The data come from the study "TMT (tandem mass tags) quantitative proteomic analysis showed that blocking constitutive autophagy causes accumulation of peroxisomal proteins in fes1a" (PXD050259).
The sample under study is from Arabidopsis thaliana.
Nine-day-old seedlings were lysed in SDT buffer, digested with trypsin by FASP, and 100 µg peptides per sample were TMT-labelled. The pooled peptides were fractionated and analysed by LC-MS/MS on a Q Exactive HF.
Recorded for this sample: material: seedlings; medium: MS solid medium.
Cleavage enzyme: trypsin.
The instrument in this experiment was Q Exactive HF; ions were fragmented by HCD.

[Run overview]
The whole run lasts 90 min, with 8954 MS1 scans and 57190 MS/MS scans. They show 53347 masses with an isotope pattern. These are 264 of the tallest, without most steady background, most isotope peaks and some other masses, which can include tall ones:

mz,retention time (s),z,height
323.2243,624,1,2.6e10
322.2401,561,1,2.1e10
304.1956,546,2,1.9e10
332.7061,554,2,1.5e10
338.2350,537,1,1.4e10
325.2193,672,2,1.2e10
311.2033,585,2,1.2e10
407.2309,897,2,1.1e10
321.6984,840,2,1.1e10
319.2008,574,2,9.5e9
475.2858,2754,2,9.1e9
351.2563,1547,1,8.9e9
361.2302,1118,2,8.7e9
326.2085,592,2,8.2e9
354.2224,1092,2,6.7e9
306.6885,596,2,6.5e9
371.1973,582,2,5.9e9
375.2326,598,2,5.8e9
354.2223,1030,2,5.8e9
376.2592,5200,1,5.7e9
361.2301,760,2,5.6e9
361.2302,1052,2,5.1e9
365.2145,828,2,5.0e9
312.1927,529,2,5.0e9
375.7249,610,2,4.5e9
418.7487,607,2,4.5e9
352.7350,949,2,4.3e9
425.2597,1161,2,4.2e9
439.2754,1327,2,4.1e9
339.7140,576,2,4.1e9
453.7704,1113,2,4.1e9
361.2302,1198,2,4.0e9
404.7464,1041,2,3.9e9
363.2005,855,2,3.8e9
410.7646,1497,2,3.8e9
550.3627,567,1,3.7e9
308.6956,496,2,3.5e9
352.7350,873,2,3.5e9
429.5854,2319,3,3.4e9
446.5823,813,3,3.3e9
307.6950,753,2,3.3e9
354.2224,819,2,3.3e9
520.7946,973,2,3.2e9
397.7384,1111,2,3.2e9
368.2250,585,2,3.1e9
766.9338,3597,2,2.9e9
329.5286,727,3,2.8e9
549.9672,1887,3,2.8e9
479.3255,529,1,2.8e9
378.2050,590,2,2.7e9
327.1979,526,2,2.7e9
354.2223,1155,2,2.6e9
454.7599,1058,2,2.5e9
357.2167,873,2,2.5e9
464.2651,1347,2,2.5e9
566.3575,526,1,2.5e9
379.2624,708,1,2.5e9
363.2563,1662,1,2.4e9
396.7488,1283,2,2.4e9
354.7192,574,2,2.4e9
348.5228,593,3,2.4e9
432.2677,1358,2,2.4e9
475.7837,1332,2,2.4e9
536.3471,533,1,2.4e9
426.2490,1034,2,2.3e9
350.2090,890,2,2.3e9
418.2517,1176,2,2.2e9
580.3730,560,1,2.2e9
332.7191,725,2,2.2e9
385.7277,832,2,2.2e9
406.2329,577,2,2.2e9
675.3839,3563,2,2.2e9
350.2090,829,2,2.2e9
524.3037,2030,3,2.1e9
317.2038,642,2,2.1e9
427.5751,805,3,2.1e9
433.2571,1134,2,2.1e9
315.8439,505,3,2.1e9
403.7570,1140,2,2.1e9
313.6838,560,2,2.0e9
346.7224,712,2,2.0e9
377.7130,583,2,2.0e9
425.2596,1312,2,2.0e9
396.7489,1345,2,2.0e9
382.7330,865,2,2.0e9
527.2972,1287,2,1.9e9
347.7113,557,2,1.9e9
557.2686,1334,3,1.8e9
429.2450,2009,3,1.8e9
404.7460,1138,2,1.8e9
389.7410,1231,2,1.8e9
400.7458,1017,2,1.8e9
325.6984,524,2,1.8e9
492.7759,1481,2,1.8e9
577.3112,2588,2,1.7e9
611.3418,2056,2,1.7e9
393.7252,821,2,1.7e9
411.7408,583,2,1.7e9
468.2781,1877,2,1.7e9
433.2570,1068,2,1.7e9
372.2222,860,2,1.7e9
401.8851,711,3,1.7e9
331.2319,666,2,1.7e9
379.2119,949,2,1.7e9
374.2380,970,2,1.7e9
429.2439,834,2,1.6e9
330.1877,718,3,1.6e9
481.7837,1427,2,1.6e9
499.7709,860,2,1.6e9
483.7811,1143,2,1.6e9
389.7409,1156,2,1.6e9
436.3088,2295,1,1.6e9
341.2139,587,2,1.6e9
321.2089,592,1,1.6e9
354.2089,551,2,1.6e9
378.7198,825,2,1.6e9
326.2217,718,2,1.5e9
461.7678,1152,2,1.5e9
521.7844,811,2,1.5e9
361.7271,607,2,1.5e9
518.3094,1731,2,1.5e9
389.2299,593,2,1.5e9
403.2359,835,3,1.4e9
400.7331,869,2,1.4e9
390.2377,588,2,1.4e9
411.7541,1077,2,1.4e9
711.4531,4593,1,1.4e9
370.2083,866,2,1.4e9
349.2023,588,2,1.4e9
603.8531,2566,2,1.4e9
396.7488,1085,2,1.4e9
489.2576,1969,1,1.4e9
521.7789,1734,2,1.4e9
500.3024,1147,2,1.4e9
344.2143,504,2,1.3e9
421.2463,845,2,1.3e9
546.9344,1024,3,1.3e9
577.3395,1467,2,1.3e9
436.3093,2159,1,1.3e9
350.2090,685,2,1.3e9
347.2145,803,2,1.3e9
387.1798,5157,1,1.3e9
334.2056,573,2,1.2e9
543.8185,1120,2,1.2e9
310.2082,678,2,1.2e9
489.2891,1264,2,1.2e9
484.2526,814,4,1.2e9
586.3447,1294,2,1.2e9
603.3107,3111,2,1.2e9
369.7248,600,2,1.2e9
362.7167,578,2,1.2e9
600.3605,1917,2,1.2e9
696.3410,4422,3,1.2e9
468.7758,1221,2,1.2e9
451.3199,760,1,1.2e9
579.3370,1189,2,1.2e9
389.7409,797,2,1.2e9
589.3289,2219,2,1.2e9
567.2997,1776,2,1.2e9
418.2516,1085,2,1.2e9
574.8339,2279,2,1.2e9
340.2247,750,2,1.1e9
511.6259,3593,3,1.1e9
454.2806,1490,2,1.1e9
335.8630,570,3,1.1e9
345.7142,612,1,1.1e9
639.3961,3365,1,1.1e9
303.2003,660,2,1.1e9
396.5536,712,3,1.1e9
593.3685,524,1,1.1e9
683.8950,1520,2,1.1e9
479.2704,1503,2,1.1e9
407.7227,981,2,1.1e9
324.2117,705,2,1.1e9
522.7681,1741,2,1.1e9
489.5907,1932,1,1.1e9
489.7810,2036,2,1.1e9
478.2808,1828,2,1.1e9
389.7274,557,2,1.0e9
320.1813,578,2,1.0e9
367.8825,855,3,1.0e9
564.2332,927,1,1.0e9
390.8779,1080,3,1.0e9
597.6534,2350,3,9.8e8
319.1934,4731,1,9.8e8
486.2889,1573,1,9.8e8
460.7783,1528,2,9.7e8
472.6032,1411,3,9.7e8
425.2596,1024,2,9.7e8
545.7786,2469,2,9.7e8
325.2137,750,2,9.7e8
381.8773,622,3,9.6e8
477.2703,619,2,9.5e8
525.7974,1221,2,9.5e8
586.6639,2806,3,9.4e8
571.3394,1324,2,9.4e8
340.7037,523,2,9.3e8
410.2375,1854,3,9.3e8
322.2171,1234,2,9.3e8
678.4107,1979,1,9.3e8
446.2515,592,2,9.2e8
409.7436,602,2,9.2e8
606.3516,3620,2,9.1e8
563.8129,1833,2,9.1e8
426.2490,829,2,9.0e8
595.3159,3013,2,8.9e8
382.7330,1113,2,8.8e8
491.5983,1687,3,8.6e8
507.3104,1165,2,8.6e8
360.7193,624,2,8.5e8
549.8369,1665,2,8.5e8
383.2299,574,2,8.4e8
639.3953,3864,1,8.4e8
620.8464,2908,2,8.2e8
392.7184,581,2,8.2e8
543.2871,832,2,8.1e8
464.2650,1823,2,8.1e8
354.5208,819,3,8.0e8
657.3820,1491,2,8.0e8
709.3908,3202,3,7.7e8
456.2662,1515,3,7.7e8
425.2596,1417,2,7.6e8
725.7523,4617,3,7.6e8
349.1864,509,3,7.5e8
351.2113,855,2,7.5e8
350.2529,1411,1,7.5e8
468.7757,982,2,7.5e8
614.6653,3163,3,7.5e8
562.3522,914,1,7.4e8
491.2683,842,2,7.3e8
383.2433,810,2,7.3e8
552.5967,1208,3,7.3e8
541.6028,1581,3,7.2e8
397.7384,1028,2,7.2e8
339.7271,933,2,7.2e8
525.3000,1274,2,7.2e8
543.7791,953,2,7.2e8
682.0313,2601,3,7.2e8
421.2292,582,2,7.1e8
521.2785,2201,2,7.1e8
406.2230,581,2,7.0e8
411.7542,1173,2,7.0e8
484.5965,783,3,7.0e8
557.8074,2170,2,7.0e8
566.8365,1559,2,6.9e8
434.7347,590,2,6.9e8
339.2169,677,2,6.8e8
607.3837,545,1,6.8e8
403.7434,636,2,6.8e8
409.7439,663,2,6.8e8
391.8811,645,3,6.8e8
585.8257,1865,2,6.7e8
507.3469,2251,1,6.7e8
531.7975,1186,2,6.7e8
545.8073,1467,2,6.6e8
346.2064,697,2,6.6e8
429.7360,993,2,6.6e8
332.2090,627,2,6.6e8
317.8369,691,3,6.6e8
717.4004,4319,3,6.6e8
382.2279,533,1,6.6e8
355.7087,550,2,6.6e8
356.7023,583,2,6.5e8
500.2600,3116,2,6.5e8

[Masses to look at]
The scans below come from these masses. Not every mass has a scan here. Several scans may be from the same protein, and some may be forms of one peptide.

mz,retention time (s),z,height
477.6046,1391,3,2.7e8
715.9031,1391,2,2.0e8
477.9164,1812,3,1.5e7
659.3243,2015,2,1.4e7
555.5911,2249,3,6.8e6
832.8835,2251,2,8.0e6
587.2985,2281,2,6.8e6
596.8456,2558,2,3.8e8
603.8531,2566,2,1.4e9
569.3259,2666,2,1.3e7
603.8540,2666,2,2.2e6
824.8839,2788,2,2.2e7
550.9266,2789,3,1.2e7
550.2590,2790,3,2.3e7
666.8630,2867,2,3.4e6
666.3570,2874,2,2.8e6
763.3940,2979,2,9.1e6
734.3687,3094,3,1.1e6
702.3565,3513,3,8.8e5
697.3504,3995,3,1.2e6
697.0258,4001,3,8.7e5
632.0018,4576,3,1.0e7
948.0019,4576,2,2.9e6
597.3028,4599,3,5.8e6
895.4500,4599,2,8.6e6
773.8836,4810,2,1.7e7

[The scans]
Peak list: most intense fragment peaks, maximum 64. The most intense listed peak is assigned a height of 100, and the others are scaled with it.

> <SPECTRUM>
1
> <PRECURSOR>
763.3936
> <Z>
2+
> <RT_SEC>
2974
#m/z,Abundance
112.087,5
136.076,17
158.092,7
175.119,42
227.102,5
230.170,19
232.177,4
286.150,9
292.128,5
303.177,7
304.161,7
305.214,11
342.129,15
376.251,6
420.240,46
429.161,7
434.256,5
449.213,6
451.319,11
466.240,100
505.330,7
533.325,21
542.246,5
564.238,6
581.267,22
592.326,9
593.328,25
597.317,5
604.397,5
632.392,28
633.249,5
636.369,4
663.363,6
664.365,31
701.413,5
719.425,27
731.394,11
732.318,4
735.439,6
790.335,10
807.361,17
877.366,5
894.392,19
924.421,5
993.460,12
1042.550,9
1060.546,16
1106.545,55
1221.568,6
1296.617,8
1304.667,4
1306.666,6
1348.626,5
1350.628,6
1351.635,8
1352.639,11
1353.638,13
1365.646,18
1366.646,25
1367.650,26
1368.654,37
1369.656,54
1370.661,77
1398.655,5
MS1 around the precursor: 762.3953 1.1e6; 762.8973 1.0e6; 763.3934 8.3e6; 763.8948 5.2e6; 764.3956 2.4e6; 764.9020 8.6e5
Ion assignments:
y1 +R: 175.119
y2 +Q: 303.177
y3 +Y: 466.240
y4 +D: 581.267
y6 +PE: 807.361
y7 +S: 894.392
y8 +V: 993.460
y9 +L: 1106.545
b1 +(tmtpro)-D: 420.240
b2 +L: 533.325
b3 +V: 632.392
b4 +S: 719.425
b7 +PED: 1060.546
y1-NH3: 158.092
y2-NH3: 286.150
y3-NH3: 449.213
y4-NH3: 564.238
y6-NH3: 790.335
y7-NH3: 877.366
b4-H2O: 701.413
a2: 505.330
a3: 604.397
internal PE: 227.102
internal YQ: 292.128
internal PED: 342.129
internal SPED: 429.161
internal PEDYQ: 633.249
R-NH3 immonium: 112.087
Y immonium: 136.076
whole tag: 305.214
Suggested sequence: (tmtpro)-DLVSPEDYQR
How sure: almost certain
Runners-up: none
From: Methylesterase 3 (MES3, O80477)

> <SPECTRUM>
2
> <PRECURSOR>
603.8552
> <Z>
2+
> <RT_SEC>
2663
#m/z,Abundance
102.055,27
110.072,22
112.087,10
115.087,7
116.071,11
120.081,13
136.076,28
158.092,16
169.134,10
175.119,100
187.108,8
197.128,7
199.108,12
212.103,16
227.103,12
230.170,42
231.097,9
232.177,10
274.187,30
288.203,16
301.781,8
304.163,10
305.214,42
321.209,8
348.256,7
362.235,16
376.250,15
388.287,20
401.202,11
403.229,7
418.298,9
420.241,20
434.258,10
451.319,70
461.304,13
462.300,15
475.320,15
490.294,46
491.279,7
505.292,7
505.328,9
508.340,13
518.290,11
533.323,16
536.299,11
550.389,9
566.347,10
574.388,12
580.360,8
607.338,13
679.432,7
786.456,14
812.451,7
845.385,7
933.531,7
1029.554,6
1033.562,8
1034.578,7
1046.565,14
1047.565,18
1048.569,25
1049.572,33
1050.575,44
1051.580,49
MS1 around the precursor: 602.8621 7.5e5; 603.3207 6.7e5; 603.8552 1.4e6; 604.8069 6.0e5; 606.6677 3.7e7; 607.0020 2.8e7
Ion assignments:
y1 +R: 175.119
y2 +V: 274.187
y3 +E: 403.229
b1 +(tmtpro)-G: 362.235
b2 +L: 475.320
b3 +V: 574.388
y1-NH3: 158.092
E immonium: 102.055
R-NH3 immonium: 112.087
whole tag: 305.214
Suggested sequence: (tmtpro)-GLVTEEVR
How sure: almost certain
Runners-up: none
From: hypothetical protein (AT9943_LOCUS759, A0A5S9TFP6)

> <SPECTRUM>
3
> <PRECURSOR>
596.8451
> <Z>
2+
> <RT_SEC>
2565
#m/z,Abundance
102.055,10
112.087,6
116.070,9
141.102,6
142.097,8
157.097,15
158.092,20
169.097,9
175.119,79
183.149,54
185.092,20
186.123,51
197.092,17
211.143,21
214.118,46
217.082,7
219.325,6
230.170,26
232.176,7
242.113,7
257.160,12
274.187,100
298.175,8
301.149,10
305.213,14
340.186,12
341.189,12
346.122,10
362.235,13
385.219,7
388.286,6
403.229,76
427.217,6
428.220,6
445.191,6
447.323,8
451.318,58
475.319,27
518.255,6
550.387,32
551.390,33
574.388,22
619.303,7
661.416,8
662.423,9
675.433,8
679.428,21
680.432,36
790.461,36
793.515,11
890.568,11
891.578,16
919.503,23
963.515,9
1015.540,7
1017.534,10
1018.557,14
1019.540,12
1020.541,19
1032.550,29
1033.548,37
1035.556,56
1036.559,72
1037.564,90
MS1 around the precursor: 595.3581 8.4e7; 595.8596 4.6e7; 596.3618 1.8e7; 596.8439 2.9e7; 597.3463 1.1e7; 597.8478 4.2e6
Ion assignments:
y1 +R: 175.119
y2 +V: 274.187
y3 +E: 403.229
y4 +D: 518.255
y5 +T: 619.303
b1 +(tmtpro)-G: 362.235
b2 +L: 475.319
b3 +V: 574.388
b4 +T: 675.433
b5 +D: 790.461
b6 +E: 919.503
y1-NH3: 158.092
y2-NH3: 257.160
y3-H2O: 385.219
y5-H2O²⁺: 301.149
a2: 447.323
internal TDE: 346.122
internal VTDE: 445.191
E immonium: 102.055
R-NH3 immonium: 112.087
whole tag: 305.213
Suggested sequence: (tmtpro)-GLVTDEVR
How sure: almost certain
Runners-up: none
From: a variant or close relative of hypothetical protein (AT9943_LOCUS759, A0A5S9TFP6)

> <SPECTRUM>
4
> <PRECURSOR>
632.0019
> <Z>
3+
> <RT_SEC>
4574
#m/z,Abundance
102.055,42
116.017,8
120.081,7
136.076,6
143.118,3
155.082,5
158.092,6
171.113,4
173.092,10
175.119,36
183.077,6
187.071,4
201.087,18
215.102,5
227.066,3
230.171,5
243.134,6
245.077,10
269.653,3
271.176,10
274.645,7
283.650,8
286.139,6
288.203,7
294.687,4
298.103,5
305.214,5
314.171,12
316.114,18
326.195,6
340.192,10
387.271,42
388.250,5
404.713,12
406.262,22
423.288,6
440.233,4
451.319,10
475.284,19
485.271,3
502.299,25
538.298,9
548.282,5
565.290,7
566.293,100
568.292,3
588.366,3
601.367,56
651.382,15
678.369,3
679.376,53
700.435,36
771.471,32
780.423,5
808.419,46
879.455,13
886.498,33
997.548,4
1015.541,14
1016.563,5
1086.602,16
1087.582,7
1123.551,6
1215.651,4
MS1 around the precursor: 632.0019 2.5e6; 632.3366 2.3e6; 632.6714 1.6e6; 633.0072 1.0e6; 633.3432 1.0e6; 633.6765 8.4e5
Ion assignments:
y1 +R: 175.119
y2 +L: 288.203
y3 +V: 387.271
y4 +D: 502.299
y5 +V: 601.367
y6 +V: 700.435
y7 +A: 771.471
y8 +D: 886.498
y9 +E: 1015.541
b1 +(tmtpro)-T: 406.262
b2 +C(cam): 566.293
b3 +I: 679.376
b4 +E: 808.419
b5 +A: 879.455
y1-NH3: 158.092
y2-NH3: 271.176
y4-NH3: 485.271
b2-H2O: 548.282
a2: 538.298
a3: 651.382
a4: 780.423
internal AV-CO: 143.118
internal AV: 171.113
internal EA-CO: 173.092
internal EA-H2O: 183.077
internal DA: 187.071
internal EA: 201.087
internal VD: 215.102
internal ED-H2O: 227.066
internal IE: 243.134
internal ED: 245.077
internal DAV: 286.139
internal AED-H2O: 298.103
internal IEA: 314.171
internal AED: 316.114
E immonium: 102.055
whole tag: 305.214
Suggested sequence: (tmtpro)-TC(cam)IEAEDAVVDVLR
How sure: almost certain
Runners-up: none
From: S-alkyl-thiohydroximate lyase SUR1 (SUR1, Q9SIV0)

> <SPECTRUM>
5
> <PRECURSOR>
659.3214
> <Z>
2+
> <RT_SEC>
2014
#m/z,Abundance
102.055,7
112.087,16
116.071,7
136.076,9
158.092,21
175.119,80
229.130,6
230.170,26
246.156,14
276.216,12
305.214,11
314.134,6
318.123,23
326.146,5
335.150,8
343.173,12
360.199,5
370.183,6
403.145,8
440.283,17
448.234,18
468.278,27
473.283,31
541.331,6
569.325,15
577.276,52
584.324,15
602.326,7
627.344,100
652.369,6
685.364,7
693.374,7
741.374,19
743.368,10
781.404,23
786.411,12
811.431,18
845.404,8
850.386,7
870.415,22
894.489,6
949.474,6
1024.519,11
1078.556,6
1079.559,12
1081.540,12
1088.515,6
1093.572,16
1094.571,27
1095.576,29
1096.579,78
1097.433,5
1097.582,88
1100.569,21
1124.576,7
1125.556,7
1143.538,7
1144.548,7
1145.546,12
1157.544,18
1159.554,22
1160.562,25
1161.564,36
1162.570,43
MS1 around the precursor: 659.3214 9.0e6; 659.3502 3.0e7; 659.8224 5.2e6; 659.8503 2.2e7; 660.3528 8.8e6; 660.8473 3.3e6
Ion assignments:
y1 +R: 175.119
y2 +C(cam): 335.150
y3 +I: 448.234
y4 +E: 577.276
b1 +(tmtpro)-Y: 468.278
b2 +T: 569.325
b4 +GD: 741.374
b5 +E: 870.415
b7 +IC(cam): 1143.538
y1-NH3: 158.092
y2-NH3: 318.123
a1: 440.283
a2: 541.331
internal TGDE: 403.145
E immonium: 102.055
R-NH3 immonium: 112.087
Y immonium: 136.076
whole tag: 305.214
b7 isotope: 1144.548
Suggested sequence: (tmtpro)-YTGDEIC(cam)R
How sure: highly likely
Runners-up: none
From: hypothetical protein (AT9943_LOCUS759, A0A5S9TFP6)
Another precursor seems to contribute: (tmtpro)-YTM(ox)EINAR, 2+, precursor 659.35. Ions: y2 246.156, y3 360.199, y4 473.283, y5 602.326, b4 845.404

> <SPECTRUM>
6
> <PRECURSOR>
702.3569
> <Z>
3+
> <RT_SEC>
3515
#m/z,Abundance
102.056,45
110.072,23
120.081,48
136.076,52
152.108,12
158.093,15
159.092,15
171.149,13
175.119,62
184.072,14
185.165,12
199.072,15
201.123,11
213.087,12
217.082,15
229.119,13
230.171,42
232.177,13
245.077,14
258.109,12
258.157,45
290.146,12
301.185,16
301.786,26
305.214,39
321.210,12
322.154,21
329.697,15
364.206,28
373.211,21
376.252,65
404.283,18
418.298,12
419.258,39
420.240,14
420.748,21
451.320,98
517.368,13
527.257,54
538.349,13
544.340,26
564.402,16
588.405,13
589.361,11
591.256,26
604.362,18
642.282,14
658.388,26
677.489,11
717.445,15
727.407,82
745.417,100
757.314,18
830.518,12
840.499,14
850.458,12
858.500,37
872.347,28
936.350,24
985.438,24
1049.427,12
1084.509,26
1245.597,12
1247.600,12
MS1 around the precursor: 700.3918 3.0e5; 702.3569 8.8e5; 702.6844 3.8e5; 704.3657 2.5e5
Ion assignments:
y1 +R: 175.119
y2 +M(ox): 322.154
y5 +GPD: 591.256
y9: 1049.427
b1 +(tmtpro)-A: 376.252
b3 +PA: 544.340
b5 +GG: 658.388
b6 +S: 745.417
b7 +L: 858.500
y1-NH3: 158.093
y2-CH4SO: 258.157
y5-CH4SO: 527.257
y6-CH4SO: 642.282
y7-CH4SO: 757.314
b6-H2O: 727.407
b7-H2O: 840.499
whole tag: 305.214
Suggested sequence: (tmtpro)-APAGGSLVVIDDDGPDM(ox)R
How sure: almost certain
Runners-up: none
From: Chloroplast sensor kinase, chloroplastic (CSK, F4HVG8)

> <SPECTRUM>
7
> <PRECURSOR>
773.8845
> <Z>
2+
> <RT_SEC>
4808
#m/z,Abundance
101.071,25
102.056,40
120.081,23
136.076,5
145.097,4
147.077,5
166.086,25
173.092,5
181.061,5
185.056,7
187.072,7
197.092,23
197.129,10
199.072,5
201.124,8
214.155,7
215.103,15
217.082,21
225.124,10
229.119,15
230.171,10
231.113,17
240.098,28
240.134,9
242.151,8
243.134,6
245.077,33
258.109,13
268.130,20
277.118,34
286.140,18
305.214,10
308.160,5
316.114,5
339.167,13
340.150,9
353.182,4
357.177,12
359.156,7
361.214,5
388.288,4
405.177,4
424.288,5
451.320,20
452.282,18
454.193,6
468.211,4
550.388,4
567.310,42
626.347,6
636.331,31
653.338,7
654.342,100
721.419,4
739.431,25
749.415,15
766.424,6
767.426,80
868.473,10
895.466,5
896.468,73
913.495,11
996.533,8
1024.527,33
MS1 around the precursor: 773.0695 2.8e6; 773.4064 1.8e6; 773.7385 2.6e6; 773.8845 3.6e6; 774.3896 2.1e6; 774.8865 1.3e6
Ion assignments:
y1 +F: 166.086
b1 +(tmtpro)-F: 452.282
b2 +D: 567.310
b3 +S: 654.342
b4 +L: 767.426
b5 +E: 896.468
b6 +Q: 1024.527
y2-H2O: 277.118
b3-H2O: 636.331
b4-H2O: 749.415
a1: 424.288
a3: 626.347
a4: 739.431
a5: 868.473
a6: 996.533
internal SL: 201.124
internal QL-CO: 214.155
internal DE-CO: 217.082
internal LE-H2O: 225.124
internal LD: 229.119
internal EQ-H2O: 240.098
internal QL: 242.151
internal LE: 243.134
internal DE: 245.077
internal EQ: 258.109
internal QLD: 357.177
Q immonium: 101.071
E immonium: 102.056
F immonium: 120.081
whole tag: 305.214
Suggested sequence: (tmtpro)-FDSLEQLDEF
How sure: almost certain
Runners-up: none
From: Cytochrome b559 subunit alpha (psbE, P56779)

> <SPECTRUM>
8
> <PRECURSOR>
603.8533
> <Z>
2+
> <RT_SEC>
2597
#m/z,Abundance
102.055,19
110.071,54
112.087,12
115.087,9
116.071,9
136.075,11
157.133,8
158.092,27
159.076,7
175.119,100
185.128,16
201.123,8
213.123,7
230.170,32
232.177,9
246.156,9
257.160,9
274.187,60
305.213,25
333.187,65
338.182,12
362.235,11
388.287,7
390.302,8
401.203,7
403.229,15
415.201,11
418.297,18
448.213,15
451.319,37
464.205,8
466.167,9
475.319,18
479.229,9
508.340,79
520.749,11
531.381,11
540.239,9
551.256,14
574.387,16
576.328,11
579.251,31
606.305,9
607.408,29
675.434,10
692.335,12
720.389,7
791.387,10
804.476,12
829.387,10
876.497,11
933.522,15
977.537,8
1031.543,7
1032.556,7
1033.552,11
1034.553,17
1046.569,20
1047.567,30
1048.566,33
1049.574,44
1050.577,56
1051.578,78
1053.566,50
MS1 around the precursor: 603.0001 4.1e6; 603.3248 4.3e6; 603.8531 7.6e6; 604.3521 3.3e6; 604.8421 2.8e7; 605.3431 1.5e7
Same precursor as scan 2. Shared peaks include that scan's b1, b2, b3, y1, y2 and y3.
Ion assignments:
y1 +R: 175.119
y2 +V: 274.187
y3 +E: 403.229
b1 +(tmtpro)-G: 362.235
b2 +L: 475.319
b3 +V: 574.387
b4 +T: 675.434
b5 +E: 804.476
b6 +E: 933.522
y1-NH3: 158.092
y2-NH3: 257.160
E immonium: 102.055
R-NH3 immonium: 112.087
whole tag: 305.213
Suggested sequence: (tmtpro)-GLVTEEVR
How sure: almost certain
Runners-up: none
From: hypothetical protein (AT9943_LOCUS759, A0A5S9TFP6)
Another precursor seems to contribute: (tmtpro)-ILTEDSAR, 2+, precursor 604.84. Ions: y2 246.156, y3 333.187, y4 448.213, b2 531.381, y7 791.387, b5 876.497

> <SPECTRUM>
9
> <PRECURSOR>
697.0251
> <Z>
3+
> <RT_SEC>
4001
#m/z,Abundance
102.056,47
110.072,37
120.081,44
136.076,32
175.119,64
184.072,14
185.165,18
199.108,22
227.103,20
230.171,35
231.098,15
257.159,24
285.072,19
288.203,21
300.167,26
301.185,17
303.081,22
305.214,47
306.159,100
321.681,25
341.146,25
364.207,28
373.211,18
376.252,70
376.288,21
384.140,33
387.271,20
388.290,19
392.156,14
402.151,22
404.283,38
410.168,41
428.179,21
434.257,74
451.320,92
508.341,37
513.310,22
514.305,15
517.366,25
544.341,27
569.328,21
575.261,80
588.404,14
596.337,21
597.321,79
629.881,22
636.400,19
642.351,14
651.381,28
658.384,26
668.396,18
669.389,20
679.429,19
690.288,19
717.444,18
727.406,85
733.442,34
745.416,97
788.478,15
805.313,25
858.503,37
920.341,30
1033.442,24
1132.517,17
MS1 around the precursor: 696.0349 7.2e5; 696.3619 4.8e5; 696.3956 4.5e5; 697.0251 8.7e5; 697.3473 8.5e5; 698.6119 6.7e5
Compared with scan 6, the neutral mass is about 16.00 Da lighter. The peaks in common include scan 6's b1, b3, b5, b6, b7 and y1. Moved by the same mass: scan 6's y2 to 306.159, y5 to 575.261.
Ion assignments:
y1 +R: 175.119
y2 +M: 306.159
y5 +GPD: 575.261
y6 +D: 690.288
y7 +D: 805.313
y8 +D: 920.341
b1 +(tmtpro)-A: 376.252
b3 +PA: 544.341
b5 +GG: 658.384
b6 +S: 745.416
b7 +L: 858.503
b6-H2O: 727.406
whole tag: 305.214
Suggested sequence: (tmtpro)-APAGGSLVVIDDDGPDMR
How sure: almost certain
Runners-up: none
From: Chloroplast sensor kinase, chloroplastic (CSK, F4HVG8)

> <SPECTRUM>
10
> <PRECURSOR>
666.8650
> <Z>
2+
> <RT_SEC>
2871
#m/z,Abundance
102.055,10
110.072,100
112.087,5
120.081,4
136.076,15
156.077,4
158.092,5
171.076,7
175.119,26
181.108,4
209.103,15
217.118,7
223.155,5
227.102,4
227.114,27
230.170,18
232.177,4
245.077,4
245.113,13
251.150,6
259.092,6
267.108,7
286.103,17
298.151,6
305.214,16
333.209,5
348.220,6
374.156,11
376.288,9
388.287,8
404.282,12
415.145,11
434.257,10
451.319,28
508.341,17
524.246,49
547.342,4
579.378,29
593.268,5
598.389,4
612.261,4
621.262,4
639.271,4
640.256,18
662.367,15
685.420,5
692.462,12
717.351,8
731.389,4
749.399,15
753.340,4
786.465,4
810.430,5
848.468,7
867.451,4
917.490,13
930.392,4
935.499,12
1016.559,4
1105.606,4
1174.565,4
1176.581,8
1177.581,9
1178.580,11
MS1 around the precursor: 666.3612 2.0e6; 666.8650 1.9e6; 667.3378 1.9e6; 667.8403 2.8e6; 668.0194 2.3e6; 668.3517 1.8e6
Ion assignments:
y2 +HA: 227.114
y3 +A: 298.151
b1 +(tmtpro)-E: 434.257
b2 +L: 547.342
b3 +D: 662.367
b4 +S: 749.399
b5 +V: 848.468
b6 +S: 935.499
b8 +VA: 1105.606
y2-H2O: 209.103
b4-H2O: 731.389
b6-H2O: 917.490
b7-H2O: 1016.559
E immonium: 102.055
H immonium: 110.072
whole tag: 305.214
Suggested sequence: (tmtpro)-ELDSVSVAHA selected as M+1
How sure: almost certain
Runners-up: none
From: SUN domain-containing protein 2 (SUN2, Q9SG79)

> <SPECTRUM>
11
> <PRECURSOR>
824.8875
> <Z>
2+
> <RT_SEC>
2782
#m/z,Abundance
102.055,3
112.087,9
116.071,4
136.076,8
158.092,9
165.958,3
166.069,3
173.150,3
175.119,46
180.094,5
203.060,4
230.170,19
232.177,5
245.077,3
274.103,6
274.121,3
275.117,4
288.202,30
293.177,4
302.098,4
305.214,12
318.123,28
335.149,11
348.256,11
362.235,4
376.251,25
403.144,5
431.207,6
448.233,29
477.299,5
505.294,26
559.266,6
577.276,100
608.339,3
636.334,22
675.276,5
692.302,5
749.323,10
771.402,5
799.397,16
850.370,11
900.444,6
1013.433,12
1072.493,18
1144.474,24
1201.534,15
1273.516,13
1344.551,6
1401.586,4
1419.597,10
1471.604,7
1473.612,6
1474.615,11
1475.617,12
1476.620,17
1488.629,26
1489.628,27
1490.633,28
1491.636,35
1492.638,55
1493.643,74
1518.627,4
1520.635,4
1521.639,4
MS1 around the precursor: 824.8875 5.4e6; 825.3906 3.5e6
Compared with scan 5, the neutral mass is about 331.13 Da heavier. Shared peaks include that scan's y1, y2, y3 and y4. Moved by the same mass: that scan's b1 to 799.397 (b4 here), b2 to 900.444 (b5 here), b4 to 1072.493 (b7 here), b5 to 1201.534 (b8 here).
Ion assignments:
y1 +R: 175.119
y2 +C(cam): 335.149
y3 +I: 448.233
y4 +E: 577.276
y5 +D: 692.302
y6 +G: 749.323
y7 +T: 850.370
y8 +Y: 1013.433
y9 +M: 1144.474
y10 +E: 1273.516
b1 +(tmtpro)-A: 376.251
b2 +E: 505.294
b3 +M: 636.334
b4 +Y: 799.397
b5 +T: 900.444
b7 +GD: 1072.493
b8 +E: 1201.534
y1-NH3: 158.092
y2-NH3: 318.123
y3-NH3: 431.207
y4-H2O: 559.266
y5-NH3: 675.276
a1: 348.256
a2: 477.299
a3: 608.339
a4: 771.402
internal DE: 245.077
internal TGD: 274.103
internal IC(cam): 274.121
internal GDE: 302.098
internal TGDE: 403.144
E immonium: 102.055
R-NH3 immonium: 112.087
Y immonium: 136.076
whole tag: 305.214
Suggested sequence: (tmtpro)-AEMYTGDEIC(cam)R
How sure: almost certain
Runners-up: none
From: hypothetical protein (AT9943_LOCUS759, A0A5S9TFP6)

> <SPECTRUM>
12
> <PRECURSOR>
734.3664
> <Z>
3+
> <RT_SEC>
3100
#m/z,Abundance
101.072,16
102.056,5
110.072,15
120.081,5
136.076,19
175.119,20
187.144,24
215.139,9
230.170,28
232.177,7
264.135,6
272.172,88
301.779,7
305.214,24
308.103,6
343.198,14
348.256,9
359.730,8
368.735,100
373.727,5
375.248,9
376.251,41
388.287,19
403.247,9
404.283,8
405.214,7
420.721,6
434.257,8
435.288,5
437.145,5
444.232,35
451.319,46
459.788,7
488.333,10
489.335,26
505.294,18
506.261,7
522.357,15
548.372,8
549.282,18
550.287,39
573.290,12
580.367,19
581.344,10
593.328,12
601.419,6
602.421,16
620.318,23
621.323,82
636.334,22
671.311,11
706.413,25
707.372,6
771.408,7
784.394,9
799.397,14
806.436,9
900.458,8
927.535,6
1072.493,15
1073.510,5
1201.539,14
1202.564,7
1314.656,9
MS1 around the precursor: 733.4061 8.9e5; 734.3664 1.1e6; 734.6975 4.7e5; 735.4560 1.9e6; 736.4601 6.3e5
Compared with scan 11, this peptide measures about 552.32 Da heavier. Shared peaks include scan 11's b1, b2, b3, b4, b7 and b8.
Ion assignments:
y1 +K(tmtpro): 451.319
y2 +E: 580.367
y3²⁺ +R: 368.735
y4²⁺ +C(triox): 444.232
b1 +(tmtpro)-A: 376.251
b2 +E: 505.294
b3 +M: 636.334
b4 +Y: 799.397
b7 +TGD: 1072.493
b8 +E: 1201.539
y3-H2O²⁺: 359.730
a1: 348.256
a4: 771.408
internal C(triox)RE: 437.145
E immonium: 102.056
Y immonium: 136.076
whole tag: 305.214
Suggested sequence: (tmtpro)-AEMYTGDEIC(triox)REK(tmtpro)
How sure: highly likely
Runners-up: none
From: hypothetical protein (AT9943_LOCUS759, A0A5S9TFP6)

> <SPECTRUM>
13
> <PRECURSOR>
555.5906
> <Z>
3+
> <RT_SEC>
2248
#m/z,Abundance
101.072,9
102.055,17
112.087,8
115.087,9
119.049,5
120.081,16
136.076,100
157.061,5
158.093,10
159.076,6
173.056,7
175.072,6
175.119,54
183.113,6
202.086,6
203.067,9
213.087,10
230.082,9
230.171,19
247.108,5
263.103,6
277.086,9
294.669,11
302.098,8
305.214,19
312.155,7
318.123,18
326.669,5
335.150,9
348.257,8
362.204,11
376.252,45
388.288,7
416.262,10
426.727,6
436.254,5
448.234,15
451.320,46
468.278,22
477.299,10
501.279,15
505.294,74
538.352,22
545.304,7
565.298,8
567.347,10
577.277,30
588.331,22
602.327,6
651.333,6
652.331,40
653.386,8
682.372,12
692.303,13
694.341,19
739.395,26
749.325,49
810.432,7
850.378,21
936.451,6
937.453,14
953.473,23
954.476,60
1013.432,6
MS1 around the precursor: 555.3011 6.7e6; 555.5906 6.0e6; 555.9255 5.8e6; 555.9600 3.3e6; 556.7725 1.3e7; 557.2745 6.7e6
Relative to scan 11, this peptide measures about 15.99 Da heavier. The peaks in common include that scan's y1, y2, y3, y4, y5, y6, y7 and y8. Moved by the same mass: that scan's b3 to 652.331.
Ion assignments:
y1 +R: 175.119
y2 +C(cam): 335.150
y3 +I: 448.234
y4 +E: 577.277
y5 +D: 692.303
y6 +G: 749.325
y7 +T: 850.378
y8 +Y: 1013.432
b1 +(tmtpro)-A: 376.252
b2 +E: 505.294
b3 +M(ox): 652.331
y1-NH3: 158.093
y2-NH3: 318.123
b3-CH4SO: 588.331
a1: 348.257
a2: 477.299
internal TG: 159.076
internal GD: 173.056
internal EM(ox): 277.086
internal GDE: 302.098
E immonium: 102.055
R-NH3 immonium: 112.087
Y immonium: 136.076
whole tag: 305.214
Suggested sequence: (tmtpro)-AEM(ox)YTGDEIC(cam)R
How sure: almost certain
Runners-up: none
From: hypothetical protein (AT9943_LOCUS759, A0A5S9TFP6)

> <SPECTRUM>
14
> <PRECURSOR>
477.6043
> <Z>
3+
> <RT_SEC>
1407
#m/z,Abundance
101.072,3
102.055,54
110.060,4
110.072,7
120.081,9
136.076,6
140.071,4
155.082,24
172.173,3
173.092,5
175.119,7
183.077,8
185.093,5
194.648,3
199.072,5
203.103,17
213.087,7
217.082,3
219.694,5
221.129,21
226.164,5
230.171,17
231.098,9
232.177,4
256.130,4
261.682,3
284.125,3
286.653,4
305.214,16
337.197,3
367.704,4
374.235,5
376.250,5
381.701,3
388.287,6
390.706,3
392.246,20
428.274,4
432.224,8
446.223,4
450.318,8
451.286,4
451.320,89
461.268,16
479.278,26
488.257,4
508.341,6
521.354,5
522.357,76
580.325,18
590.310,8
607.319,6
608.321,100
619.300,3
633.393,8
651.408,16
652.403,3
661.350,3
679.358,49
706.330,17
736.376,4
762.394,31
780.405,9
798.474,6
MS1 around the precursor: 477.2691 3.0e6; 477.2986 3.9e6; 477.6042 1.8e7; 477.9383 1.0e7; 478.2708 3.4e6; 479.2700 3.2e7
Ion assignments:
y1 +K(tmtpro): 451.320
y1²⁺: 226.164
y2 +A: 522.357
y2²⁺: 261.682
b1 +(tmtpro)-S: 392.246
b2 +S: 479.278
b3 +E: 608.321
b4 +A: 679.358
b5 +T: 780.405
y3-H2O: 633.393
b2-H2O: 461.268
b3-H2O: 590.310
b4-H2O: 661.350
b5-H2O: 762.394
a2: 451.286
a3: 580.325
internal AT-H2O: 155.082
internal AT: 173.092
internal SE-H2O: 199.072
internal TE-CO: 203.103
internal TE-H2O: 213.087
internal SE: 217.082
internal TE: 231.098
E immonium: 102.055
whole tag: 305.214
Suggested sequence: (tmtpro)-SSEATEAK(tmtpro)
How sure: highly likely
Runners-up: none
From: hypothetical protein (AT9943_LOCUS759, A0A5S9TFP6)

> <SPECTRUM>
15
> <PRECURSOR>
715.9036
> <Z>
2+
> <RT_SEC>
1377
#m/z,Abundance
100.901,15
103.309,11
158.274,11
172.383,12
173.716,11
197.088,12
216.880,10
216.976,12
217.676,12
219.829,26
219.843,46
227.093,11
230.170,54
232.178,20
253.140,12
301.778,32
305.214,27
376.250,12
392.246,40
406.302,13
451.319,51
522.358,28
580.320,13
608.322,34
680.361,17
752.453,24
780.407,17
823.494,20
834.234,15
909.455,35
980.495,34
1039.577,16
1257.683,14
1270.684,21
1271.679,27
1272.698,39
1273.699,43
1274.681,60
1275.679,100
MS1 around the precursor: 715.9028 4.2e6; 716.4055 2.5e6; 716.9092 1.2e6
The same neutral mass as scan 14, in a different charge state and at about the same time. Shared peaks include scan 14's b1, b3, b5, y1 and y2.
Ion assignments:
y1 +K(tmtpro): 451.319
y2 +A: 522.358
y4 +TE: 752.453
y5 +A: 823.494
y7 +SE: 1039.577
b1 +(tmtpro)-S: 392.246
b3 +SE: 608.322
b5 +AT: 780.407
b6 +E: 909.455
b7 +A: 980.495
a3: 580.320
whole tag: 305.214
Suggested sequence: (tmtpro)-SSEATEAK(tmtpro)
How sure: more likely than not
Runners-up: none
From: hypothetical protein (AT9943_LOCUS759, A0A5S9TFP6), if the peptide is right

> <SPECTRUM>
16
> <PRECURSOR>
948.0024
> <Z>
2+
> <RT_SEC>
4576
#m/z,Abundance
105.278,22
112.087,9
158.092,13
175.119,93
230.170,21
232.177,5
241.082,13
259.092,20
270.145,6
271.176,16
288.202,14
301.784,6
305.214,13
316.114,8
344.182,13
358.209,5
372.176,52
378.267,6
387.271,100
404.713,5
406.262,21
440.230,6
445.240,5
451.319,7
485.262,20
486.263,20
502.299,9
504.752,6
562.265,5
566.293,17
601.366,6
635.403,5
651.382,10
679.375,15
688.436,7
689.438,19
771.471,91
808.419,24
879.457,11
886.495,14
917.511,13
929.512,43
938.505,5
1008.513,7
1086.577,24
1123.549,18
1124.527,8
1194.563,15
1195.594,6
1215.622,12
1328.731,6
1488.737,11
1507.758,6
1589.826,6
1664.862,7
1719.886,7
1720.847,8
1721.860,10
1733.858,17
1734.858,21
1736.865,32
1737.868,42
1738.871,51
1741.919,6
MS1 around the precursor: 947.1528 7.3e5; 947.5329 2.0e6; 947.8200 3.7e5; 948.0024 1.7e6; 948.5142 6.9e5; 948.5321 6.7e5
Ion assignments:
y1 +R: 175.119
y2 +L: 288.202
y3 +V: 387.271
y4 +D: 502.299
y5 +V: 601.366
y7 +AV: 771.471
y8 +D: 886.495
y10 +AE: 1086.577
y11 +E: 1215.622
y13 +C(cam)I: 1488.737
b1 +(tmtpro)-T: 406.262
b2 +C(cam): 566.293
b3 +I: 679.375
b4 +E: 808.419
b5 +A: 879.457
b8 +EDA: 1194.563
b13: 1719.886
y1-NH3: 158.092
y2-NH3: 271.176
a1: 378.267
a3: 651.382
internal AED: 316.114
R-NH3 immonium: 112.087
whole tag: 305.214
Suggested sequence: (tmtpro)-TC(cam)IEAEDAVVDVLR selected as M+1
How sure: almost certain
Runners-up: none
From: S-alkyl-thiohydroximate lyase SUR1 (SUR1, Q9SIV0)

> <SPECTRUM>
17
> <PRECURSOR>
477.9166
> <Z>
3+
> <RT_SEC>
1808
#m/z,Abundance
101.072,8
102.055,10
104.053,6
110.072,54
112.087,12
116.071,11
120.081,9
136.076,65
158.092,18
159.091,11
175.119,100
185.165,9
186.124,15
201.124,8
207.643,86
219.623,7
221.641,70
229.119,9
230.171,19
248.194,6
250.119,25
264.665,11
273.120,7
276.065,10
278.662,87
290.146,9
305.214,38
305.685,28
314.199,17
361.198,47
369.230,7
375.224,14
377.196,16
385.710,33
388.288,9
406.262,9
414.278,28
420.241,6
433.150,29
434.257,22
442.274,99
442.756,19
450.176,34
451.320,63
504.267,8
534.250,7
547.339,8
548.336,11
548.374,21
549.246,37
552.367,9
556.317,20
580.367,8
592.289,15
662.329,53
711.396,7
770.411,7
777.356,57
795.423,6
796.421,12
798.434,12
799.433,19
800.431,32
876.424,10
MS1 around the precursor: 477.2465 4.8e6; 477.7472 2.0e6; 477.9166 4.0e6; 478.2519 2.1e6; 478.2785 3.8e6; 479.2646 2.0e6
Ion assignments:
y1 +R: 175.119
y2 +D: 290.146
y3 +C(cam): 450.176
y4 +V: 549.246
y5 +L: 662.329
y6 +D: 777.356
y7 +V: 876.424
b1 +(tmtpro)-H: 442.274
b1²⁺: 221.641
b2 +N: 556.317
b2²⁺: 278.662
b4 +VD: 770.411
b4²⁺: 385.710
y1-NH3: 158.092
y2-NH3: 273.120
y3-NH3: 433.150
b4-NH3²⁺: 377.196
a1: 414.278
internal DL-CO: 201.124
internal DL: 229.119
internal C(cam)D: 276.065
H immonium: 110.072
R-NH3 immonium: 112.087
whole tag: 305.214
Suggested sequence: (tmtpro)-HNVDLVC(cam)DR
How sure: almost certain
Runners-up: none
From: S-alkyl-thiohydroximate lyase SUR1 (SUR1, Q9SIV0)

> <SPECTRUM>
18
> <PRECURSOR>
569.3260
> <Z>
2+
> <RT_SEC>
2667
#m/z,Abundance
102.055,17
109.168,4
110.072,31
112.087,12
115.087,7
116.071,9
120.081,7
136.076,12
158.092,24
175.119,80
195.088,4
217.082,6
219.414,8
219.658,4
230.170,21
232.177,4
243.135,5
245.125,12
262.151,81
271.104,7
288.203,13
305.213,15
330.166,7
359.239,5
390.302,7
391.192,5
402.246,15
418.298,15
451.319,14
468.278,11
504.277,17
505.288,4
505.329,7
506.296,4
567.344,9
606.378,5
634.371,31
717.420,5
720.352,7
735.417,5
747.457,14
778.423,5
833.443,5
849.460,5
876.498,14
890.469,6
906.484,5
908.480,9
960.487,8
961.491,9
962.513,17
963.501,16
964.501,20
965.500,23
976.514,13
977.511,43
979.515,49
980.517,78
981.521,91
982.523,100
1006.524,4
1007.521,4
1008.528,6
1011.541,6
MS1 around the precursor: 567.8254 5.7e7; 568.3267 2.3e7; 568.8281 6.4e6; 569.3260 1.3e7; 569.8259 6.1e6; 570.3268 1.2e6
Ion assignments:
y1 +R: 175.119
y2 +S: 262.151
y3 +E: 391.192
y4 +L: 504.277
y6 +SE: 720.352
b1 +(tmtpro)-L: 418.298
b2 +S: 505.329
b3 +E: 634.371
b4 +L: 747.457
b5 +E: 876.498
y1-NH3: 158.092
y2-NH3: 245.125
a1: 390.302
a3: 606.378
internal SEL: 330.166
E immonium: 102.055
R-NH3 immonium: 112.087
whole tag: 305.213
Suggested sequence: (tmtpro)-LSELESR
How sure: highly likely
Runners-up: (tmtpro)-LSEIESR - less likely
From: SUN domain-containing protein 2 (SUN2, Q9SG79)

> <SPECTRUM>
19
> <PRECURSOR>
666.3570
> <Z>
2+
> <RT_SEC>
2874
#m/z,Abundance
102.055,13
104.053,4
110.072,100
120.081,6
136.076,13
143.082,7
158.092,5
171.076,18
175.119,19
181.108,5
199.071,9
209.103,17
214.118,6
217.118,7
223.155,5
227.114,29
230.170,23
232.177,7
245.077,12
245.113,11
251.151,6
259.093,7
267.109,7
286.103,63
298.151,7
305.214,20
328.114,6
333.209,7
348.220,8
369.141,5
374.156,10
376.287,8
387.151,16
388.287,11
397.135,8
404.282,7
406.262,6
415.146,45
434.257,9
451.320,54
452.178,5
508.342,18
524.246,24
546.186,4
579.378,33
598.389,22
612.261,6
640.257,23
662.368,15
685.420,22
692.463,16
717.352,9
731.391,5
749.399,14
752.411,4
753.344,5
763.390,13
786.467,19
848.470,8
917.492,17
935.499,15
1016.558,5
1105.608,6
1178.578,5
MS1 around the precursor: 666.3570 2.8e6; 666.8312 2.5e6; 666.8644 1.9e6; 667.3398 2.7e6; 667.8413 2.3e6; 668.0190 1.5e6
Ion assignments:
y2 +HA: 227.114
y3 +A: 298.151
b1 +(tmtpro)-E: 434.257
b3 +LD: 662.368
b4 +S: 749.399
b5 +V: 848.470
b6 +S: 935.499
b8 +VA: 1105.608
y2-H2O: 209.103
b4-H2O: 731.391
b6-H2O: 917.492
b7-H2O: 1016.558
a1: 406.262
E immonium: 102.055
H immonium: 110.072
whole tag: 305.214
Suggested sequence: (tmtpro)-ELDSVSVAHA
How sure: almost certain
Runners-up: none
From: SUN domain-containing protein 2 (SUN2, Q9SG79)

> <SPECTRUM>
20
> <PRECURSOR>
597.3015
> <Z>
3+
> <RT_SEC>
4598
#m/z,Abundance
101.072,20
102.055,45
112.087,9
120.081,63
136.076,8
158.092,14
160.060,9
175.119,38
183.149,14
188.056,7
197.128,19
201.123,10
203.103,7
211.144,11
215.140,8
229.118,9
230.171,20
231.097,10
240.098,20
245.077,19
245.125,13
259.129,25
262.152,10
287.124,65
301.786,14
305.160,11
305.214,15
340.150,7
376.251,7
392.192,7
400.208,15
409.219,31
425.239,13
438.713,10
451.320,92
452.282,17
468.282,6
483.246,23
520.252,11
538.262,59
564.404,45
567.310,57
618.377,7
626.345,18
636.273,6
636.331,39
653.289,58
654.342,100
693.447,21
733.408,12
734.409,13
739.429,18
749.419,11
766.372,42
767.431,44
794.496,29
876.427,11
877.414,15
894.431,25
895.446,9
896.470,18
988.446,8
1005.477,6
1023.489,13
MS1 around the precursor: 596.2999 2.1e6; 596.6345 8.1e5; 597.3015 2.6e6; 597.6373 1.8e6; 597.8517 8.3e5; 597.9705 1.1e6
Relative to scan 7, this peptide measures about 243.13 Da heavier. Shared peaks include scan 7's b1, b2, b3, b4 and b5. Shifted by that mass: scan 7's y1 to 409.219 (y3 here).
Ion assignments:
y1 +R: 175.119
y2 +S: 262.152
y3 +F: 409.219
y4 +E: 538.262
y5 +D: 653.289
y6 +L: 766.372
y7 +Q: 894.431
b1 +(tmtpro)-F: 452.282
b2 +D: 567.310
b3 +S: 654.342
b4 +L: 767.431
b5 +E: 896.470
y1-NH3: 158.092
y2-NH3: 245.125
y3-NH3: 392.192
y4-H2O: 520.252
y7-H2O: 876.427
y7-NH3: 877.414
y7-H2O²⁺: 438.713
b3-H2O: 636.331
b4-H2O: 749.419
a3: 626.345
a4: 739.429
precursor²⁺: 895.446
internal SL: 201.123
internal LD: 229.118
internal DE: 245.077
Q immonium: 101.072
E immonium: 102.055
R-NH3 immonium: 112.087
F immonium: 120.081
whole tag: 305.214
Suggested sequence: (tmtpro)-FDSLEQLDEFSR
How sure: almost certain
Runners-up: none
From: Cytochrome b559 subunit alpha (psbE, P56779)

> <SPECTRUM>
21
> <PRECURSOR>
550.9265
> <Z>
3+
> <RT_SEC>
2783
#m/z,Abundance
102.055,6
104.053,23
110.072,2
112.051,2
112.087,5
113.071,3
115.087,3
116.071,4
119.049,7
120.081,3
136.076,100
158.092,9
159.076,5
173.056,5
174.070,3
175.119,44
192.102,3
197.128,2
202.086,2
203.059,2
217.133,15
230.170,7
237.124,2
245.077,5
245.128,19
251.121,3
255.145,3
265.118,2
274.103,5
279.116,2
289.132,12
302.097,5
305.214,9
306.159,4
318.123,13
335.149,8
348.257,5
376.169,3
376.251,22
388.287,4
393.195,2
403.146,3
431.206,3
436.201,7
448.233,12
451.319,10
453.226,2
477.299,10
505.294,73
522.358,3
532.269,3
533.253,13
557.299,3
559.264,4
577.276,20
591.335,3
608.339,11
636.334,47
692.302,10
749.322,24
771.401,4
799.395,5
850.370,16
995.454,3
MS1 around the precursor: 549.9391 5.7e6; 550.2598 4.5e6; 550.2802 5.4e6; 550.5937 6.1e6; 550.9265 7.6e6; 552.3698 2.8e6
Ion assignments:
y1 +R: 175.119
y2 +C(cam): 335.149
y3 +I: 448.233
y4 +E: 577.276
y5 +D: 692.302
y6 +G: 749.322
y7 +T: 850.370
b1 +(tmtpro)-A: 376.251
b2 +E: 505.294
b3 +M: 636.334
b4 +Y: 799.395
y1-NH3: 158.092
y2-NH3: 318.123
y3-NH3: 431.206
y4-H2O: 559.264
a1: 348.257
a2: 477.299
a3: 608.339
a4: 771.401
internal TG: 159.076
internal GD: 173.056
internal YT-CO: 237.124
internal DE: 245.077
internal YT: 265.118
internal TGD: 274.103
internal GDE: 302.097
internal TGDE: 403.146
E immonium: 102.055
M immonium: 104.053
R-NH3 immonium: 112.087
Y immonium: 136.076
whole tag: 305.214
Suggested sequence: (tmtpro)-AEMYTGDEIC(cam)R selected as M+2
How sure: almost certain
Runners-up: none
From: hypothetical protein (AT9943_LOCUS759, A0A5S9TFP6)

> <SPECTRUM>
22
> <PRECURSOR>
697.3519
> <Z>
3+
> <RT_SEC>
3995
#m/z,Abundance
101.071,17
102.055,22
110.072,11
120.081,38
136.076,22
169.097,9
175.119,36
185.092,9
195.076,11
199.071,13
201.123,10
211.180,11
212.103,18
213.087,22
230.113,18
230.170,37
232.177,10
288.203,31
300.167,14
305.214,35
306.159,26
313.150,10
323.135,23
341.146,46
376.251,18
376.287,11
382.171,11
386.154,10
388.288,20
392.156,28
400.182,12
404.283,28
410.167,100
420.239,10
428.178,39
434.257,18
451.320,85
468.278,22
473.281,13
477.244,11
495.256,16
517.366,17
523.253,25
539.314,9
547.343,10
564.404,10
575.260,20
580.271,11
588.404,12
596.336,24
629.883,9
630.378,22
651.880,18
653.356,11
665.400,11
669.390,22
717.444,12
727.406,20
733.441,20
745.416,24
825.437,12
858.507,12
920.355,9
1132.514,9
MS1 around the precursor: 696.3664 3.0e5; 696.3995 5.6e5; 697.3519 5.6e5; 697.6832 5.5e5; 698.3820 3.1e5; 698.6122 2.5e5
Ion assignments:
y1 +R: 175.119
y2 +M: 306.159
y5 +GPD: 575.260
b1 +(tmtpro)-A: 376.251
b6: 745.416
b7 +L: 858.507
b6-H2O: 727.406
whole tag: 305.214
Suggested sequence: (tmtpro)-APAGGSLVVIDDDGPDMR selected as M+1
How sure: more likely than not
Runners-up: none
From: Chloroplast sensor kinase, chloroplastic (CSK, F4HVG8), if the peptide is right

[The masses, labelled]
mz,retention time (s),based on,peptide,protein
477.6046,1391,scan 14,(tmtpro)-SSEATEAK(tmtpro),hypothetical protein (A0A5S9TFP6)
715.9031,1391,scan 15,(tmtpro)-SSEATEAK(tmtpro) (uncertain),"hypothetical protein (A0A5S9TFP6), if the peptide is right"
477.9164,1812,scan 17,(tmtpro)-HNVDLVC(cam)DR,SUR1
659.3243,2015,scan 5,(tmtpro)-YTGDEIC(cam)R,hypothetical protein (A0A5S9TFP6)
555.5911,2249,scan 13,(tmtpro)-AEM(ox)YTGDEIC(cam)R,hypothetical protein (A0A5S9TFP6)
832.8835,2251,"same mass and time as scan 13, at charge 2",(tmtpro)-AEM(ox)YTGDEIC(cam)R,hypothetical protein (A0A5S9TFP6)
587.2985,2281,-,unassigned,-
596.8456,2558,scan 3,(tmtpro)-GLVTDEVR,a variant or close relative of hypothetical protein (A0A5S9TFP6)
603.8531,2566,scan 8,(tmtpro)-GLVTEEVR,hypothetical protein (A0A5S9TFP6)
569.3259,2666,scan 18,(tmtpro)-LSELESR,SUN2
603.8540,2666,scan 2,(tmtpro)-GLVTEEVR,hypothetical protein (A0A5S9TFP6)
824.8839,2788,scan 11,(tmtpro)-AEMYTGDEIC(cam)R,hypothetical protein (A0A5S9TFP6)
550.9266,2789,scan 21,(tmtpro)-AEMYTGDEIC(cam)R selected as M+2,hypothetical protein (A0A5S9TFP6)
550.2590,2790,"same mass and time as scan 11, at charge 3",(tmtpro)-AEMYTGDEIC(cam)R,hypothetical protein (A0A5S9TFP6)
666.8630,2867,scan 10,(tmtpro)-ELDSVSVAHA selected as M+1,SUN2
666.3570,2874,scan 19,(tmtpro)-ELDSVSVAHA,SUN2
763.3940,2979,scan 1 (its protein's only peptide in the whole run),(tmtpro)-DLVSPEDYQR,MES3 (rests on one peptide)
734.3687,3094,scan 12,(tmtpro)-AEMYTGDEIC(triox)REK(tmtpro),hypothetical protein (A0A5S9TFP6)
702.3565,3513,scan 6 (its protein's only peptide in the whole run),(tmtpro)-APAGGSLVVIDDDGPDM(ox)R,CSK (rests on one peptide)
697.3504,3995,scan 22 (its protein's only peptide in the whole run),(tmtpro)-APAGGSLVVIDDDGPDMR selected as M+1 (uncertain),"CSK, if the peptide is right (rests on one peptide)"
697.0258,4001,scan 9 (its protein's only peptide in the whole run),(tmtpro)-APAGGSLVVIDDDGPDMR,CSK (rests on one peptide)
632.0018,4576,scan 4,(tmtpro)-TC(cam)IEAEDAVVDVLR,SUR1
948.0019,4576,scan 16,(tmtpro)-TC(cam)IEAEDAVVDVLR selected as M+1,SUR1
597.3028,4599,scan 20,(tmtpro)-FDSLEQLDEFSR,psbE
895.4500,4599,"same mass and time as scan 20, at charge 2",(tmtpro)-FDSLEQLDEFSR,psbE
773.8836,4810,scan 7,(tmtpro)-FDSLEQLDEF,psbE

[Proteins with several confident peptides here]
- Scans 2, 3, 5, 8, 11, 12, 13, 14 and 21: 6 peptides of hypothetical protein (AT9943_LOCUS759, A0A5S9TFP6) or of its close relatives. Scan 15 may belong here too.
- Scans 4, 16 and 17: 2 peptides of S-alkyl-thiohydroximate lyase SUR1 (SUR1, Q9SIV0). These scans cover residues 84-97 and 345-353 of its 462 residues.
- Scans 7 and 20: 2 peptides of Cytochrome b559 subunit alpha (psbE, P56779). These scans cover residues 70-81 of its 83 residues.
- Scans 10, 18 and 19: 2 peptides of SUN domain-containing protein 2 (SUN2, Q9SG79). These scans cover residues 151-157 and 446-455 of its 455 residues.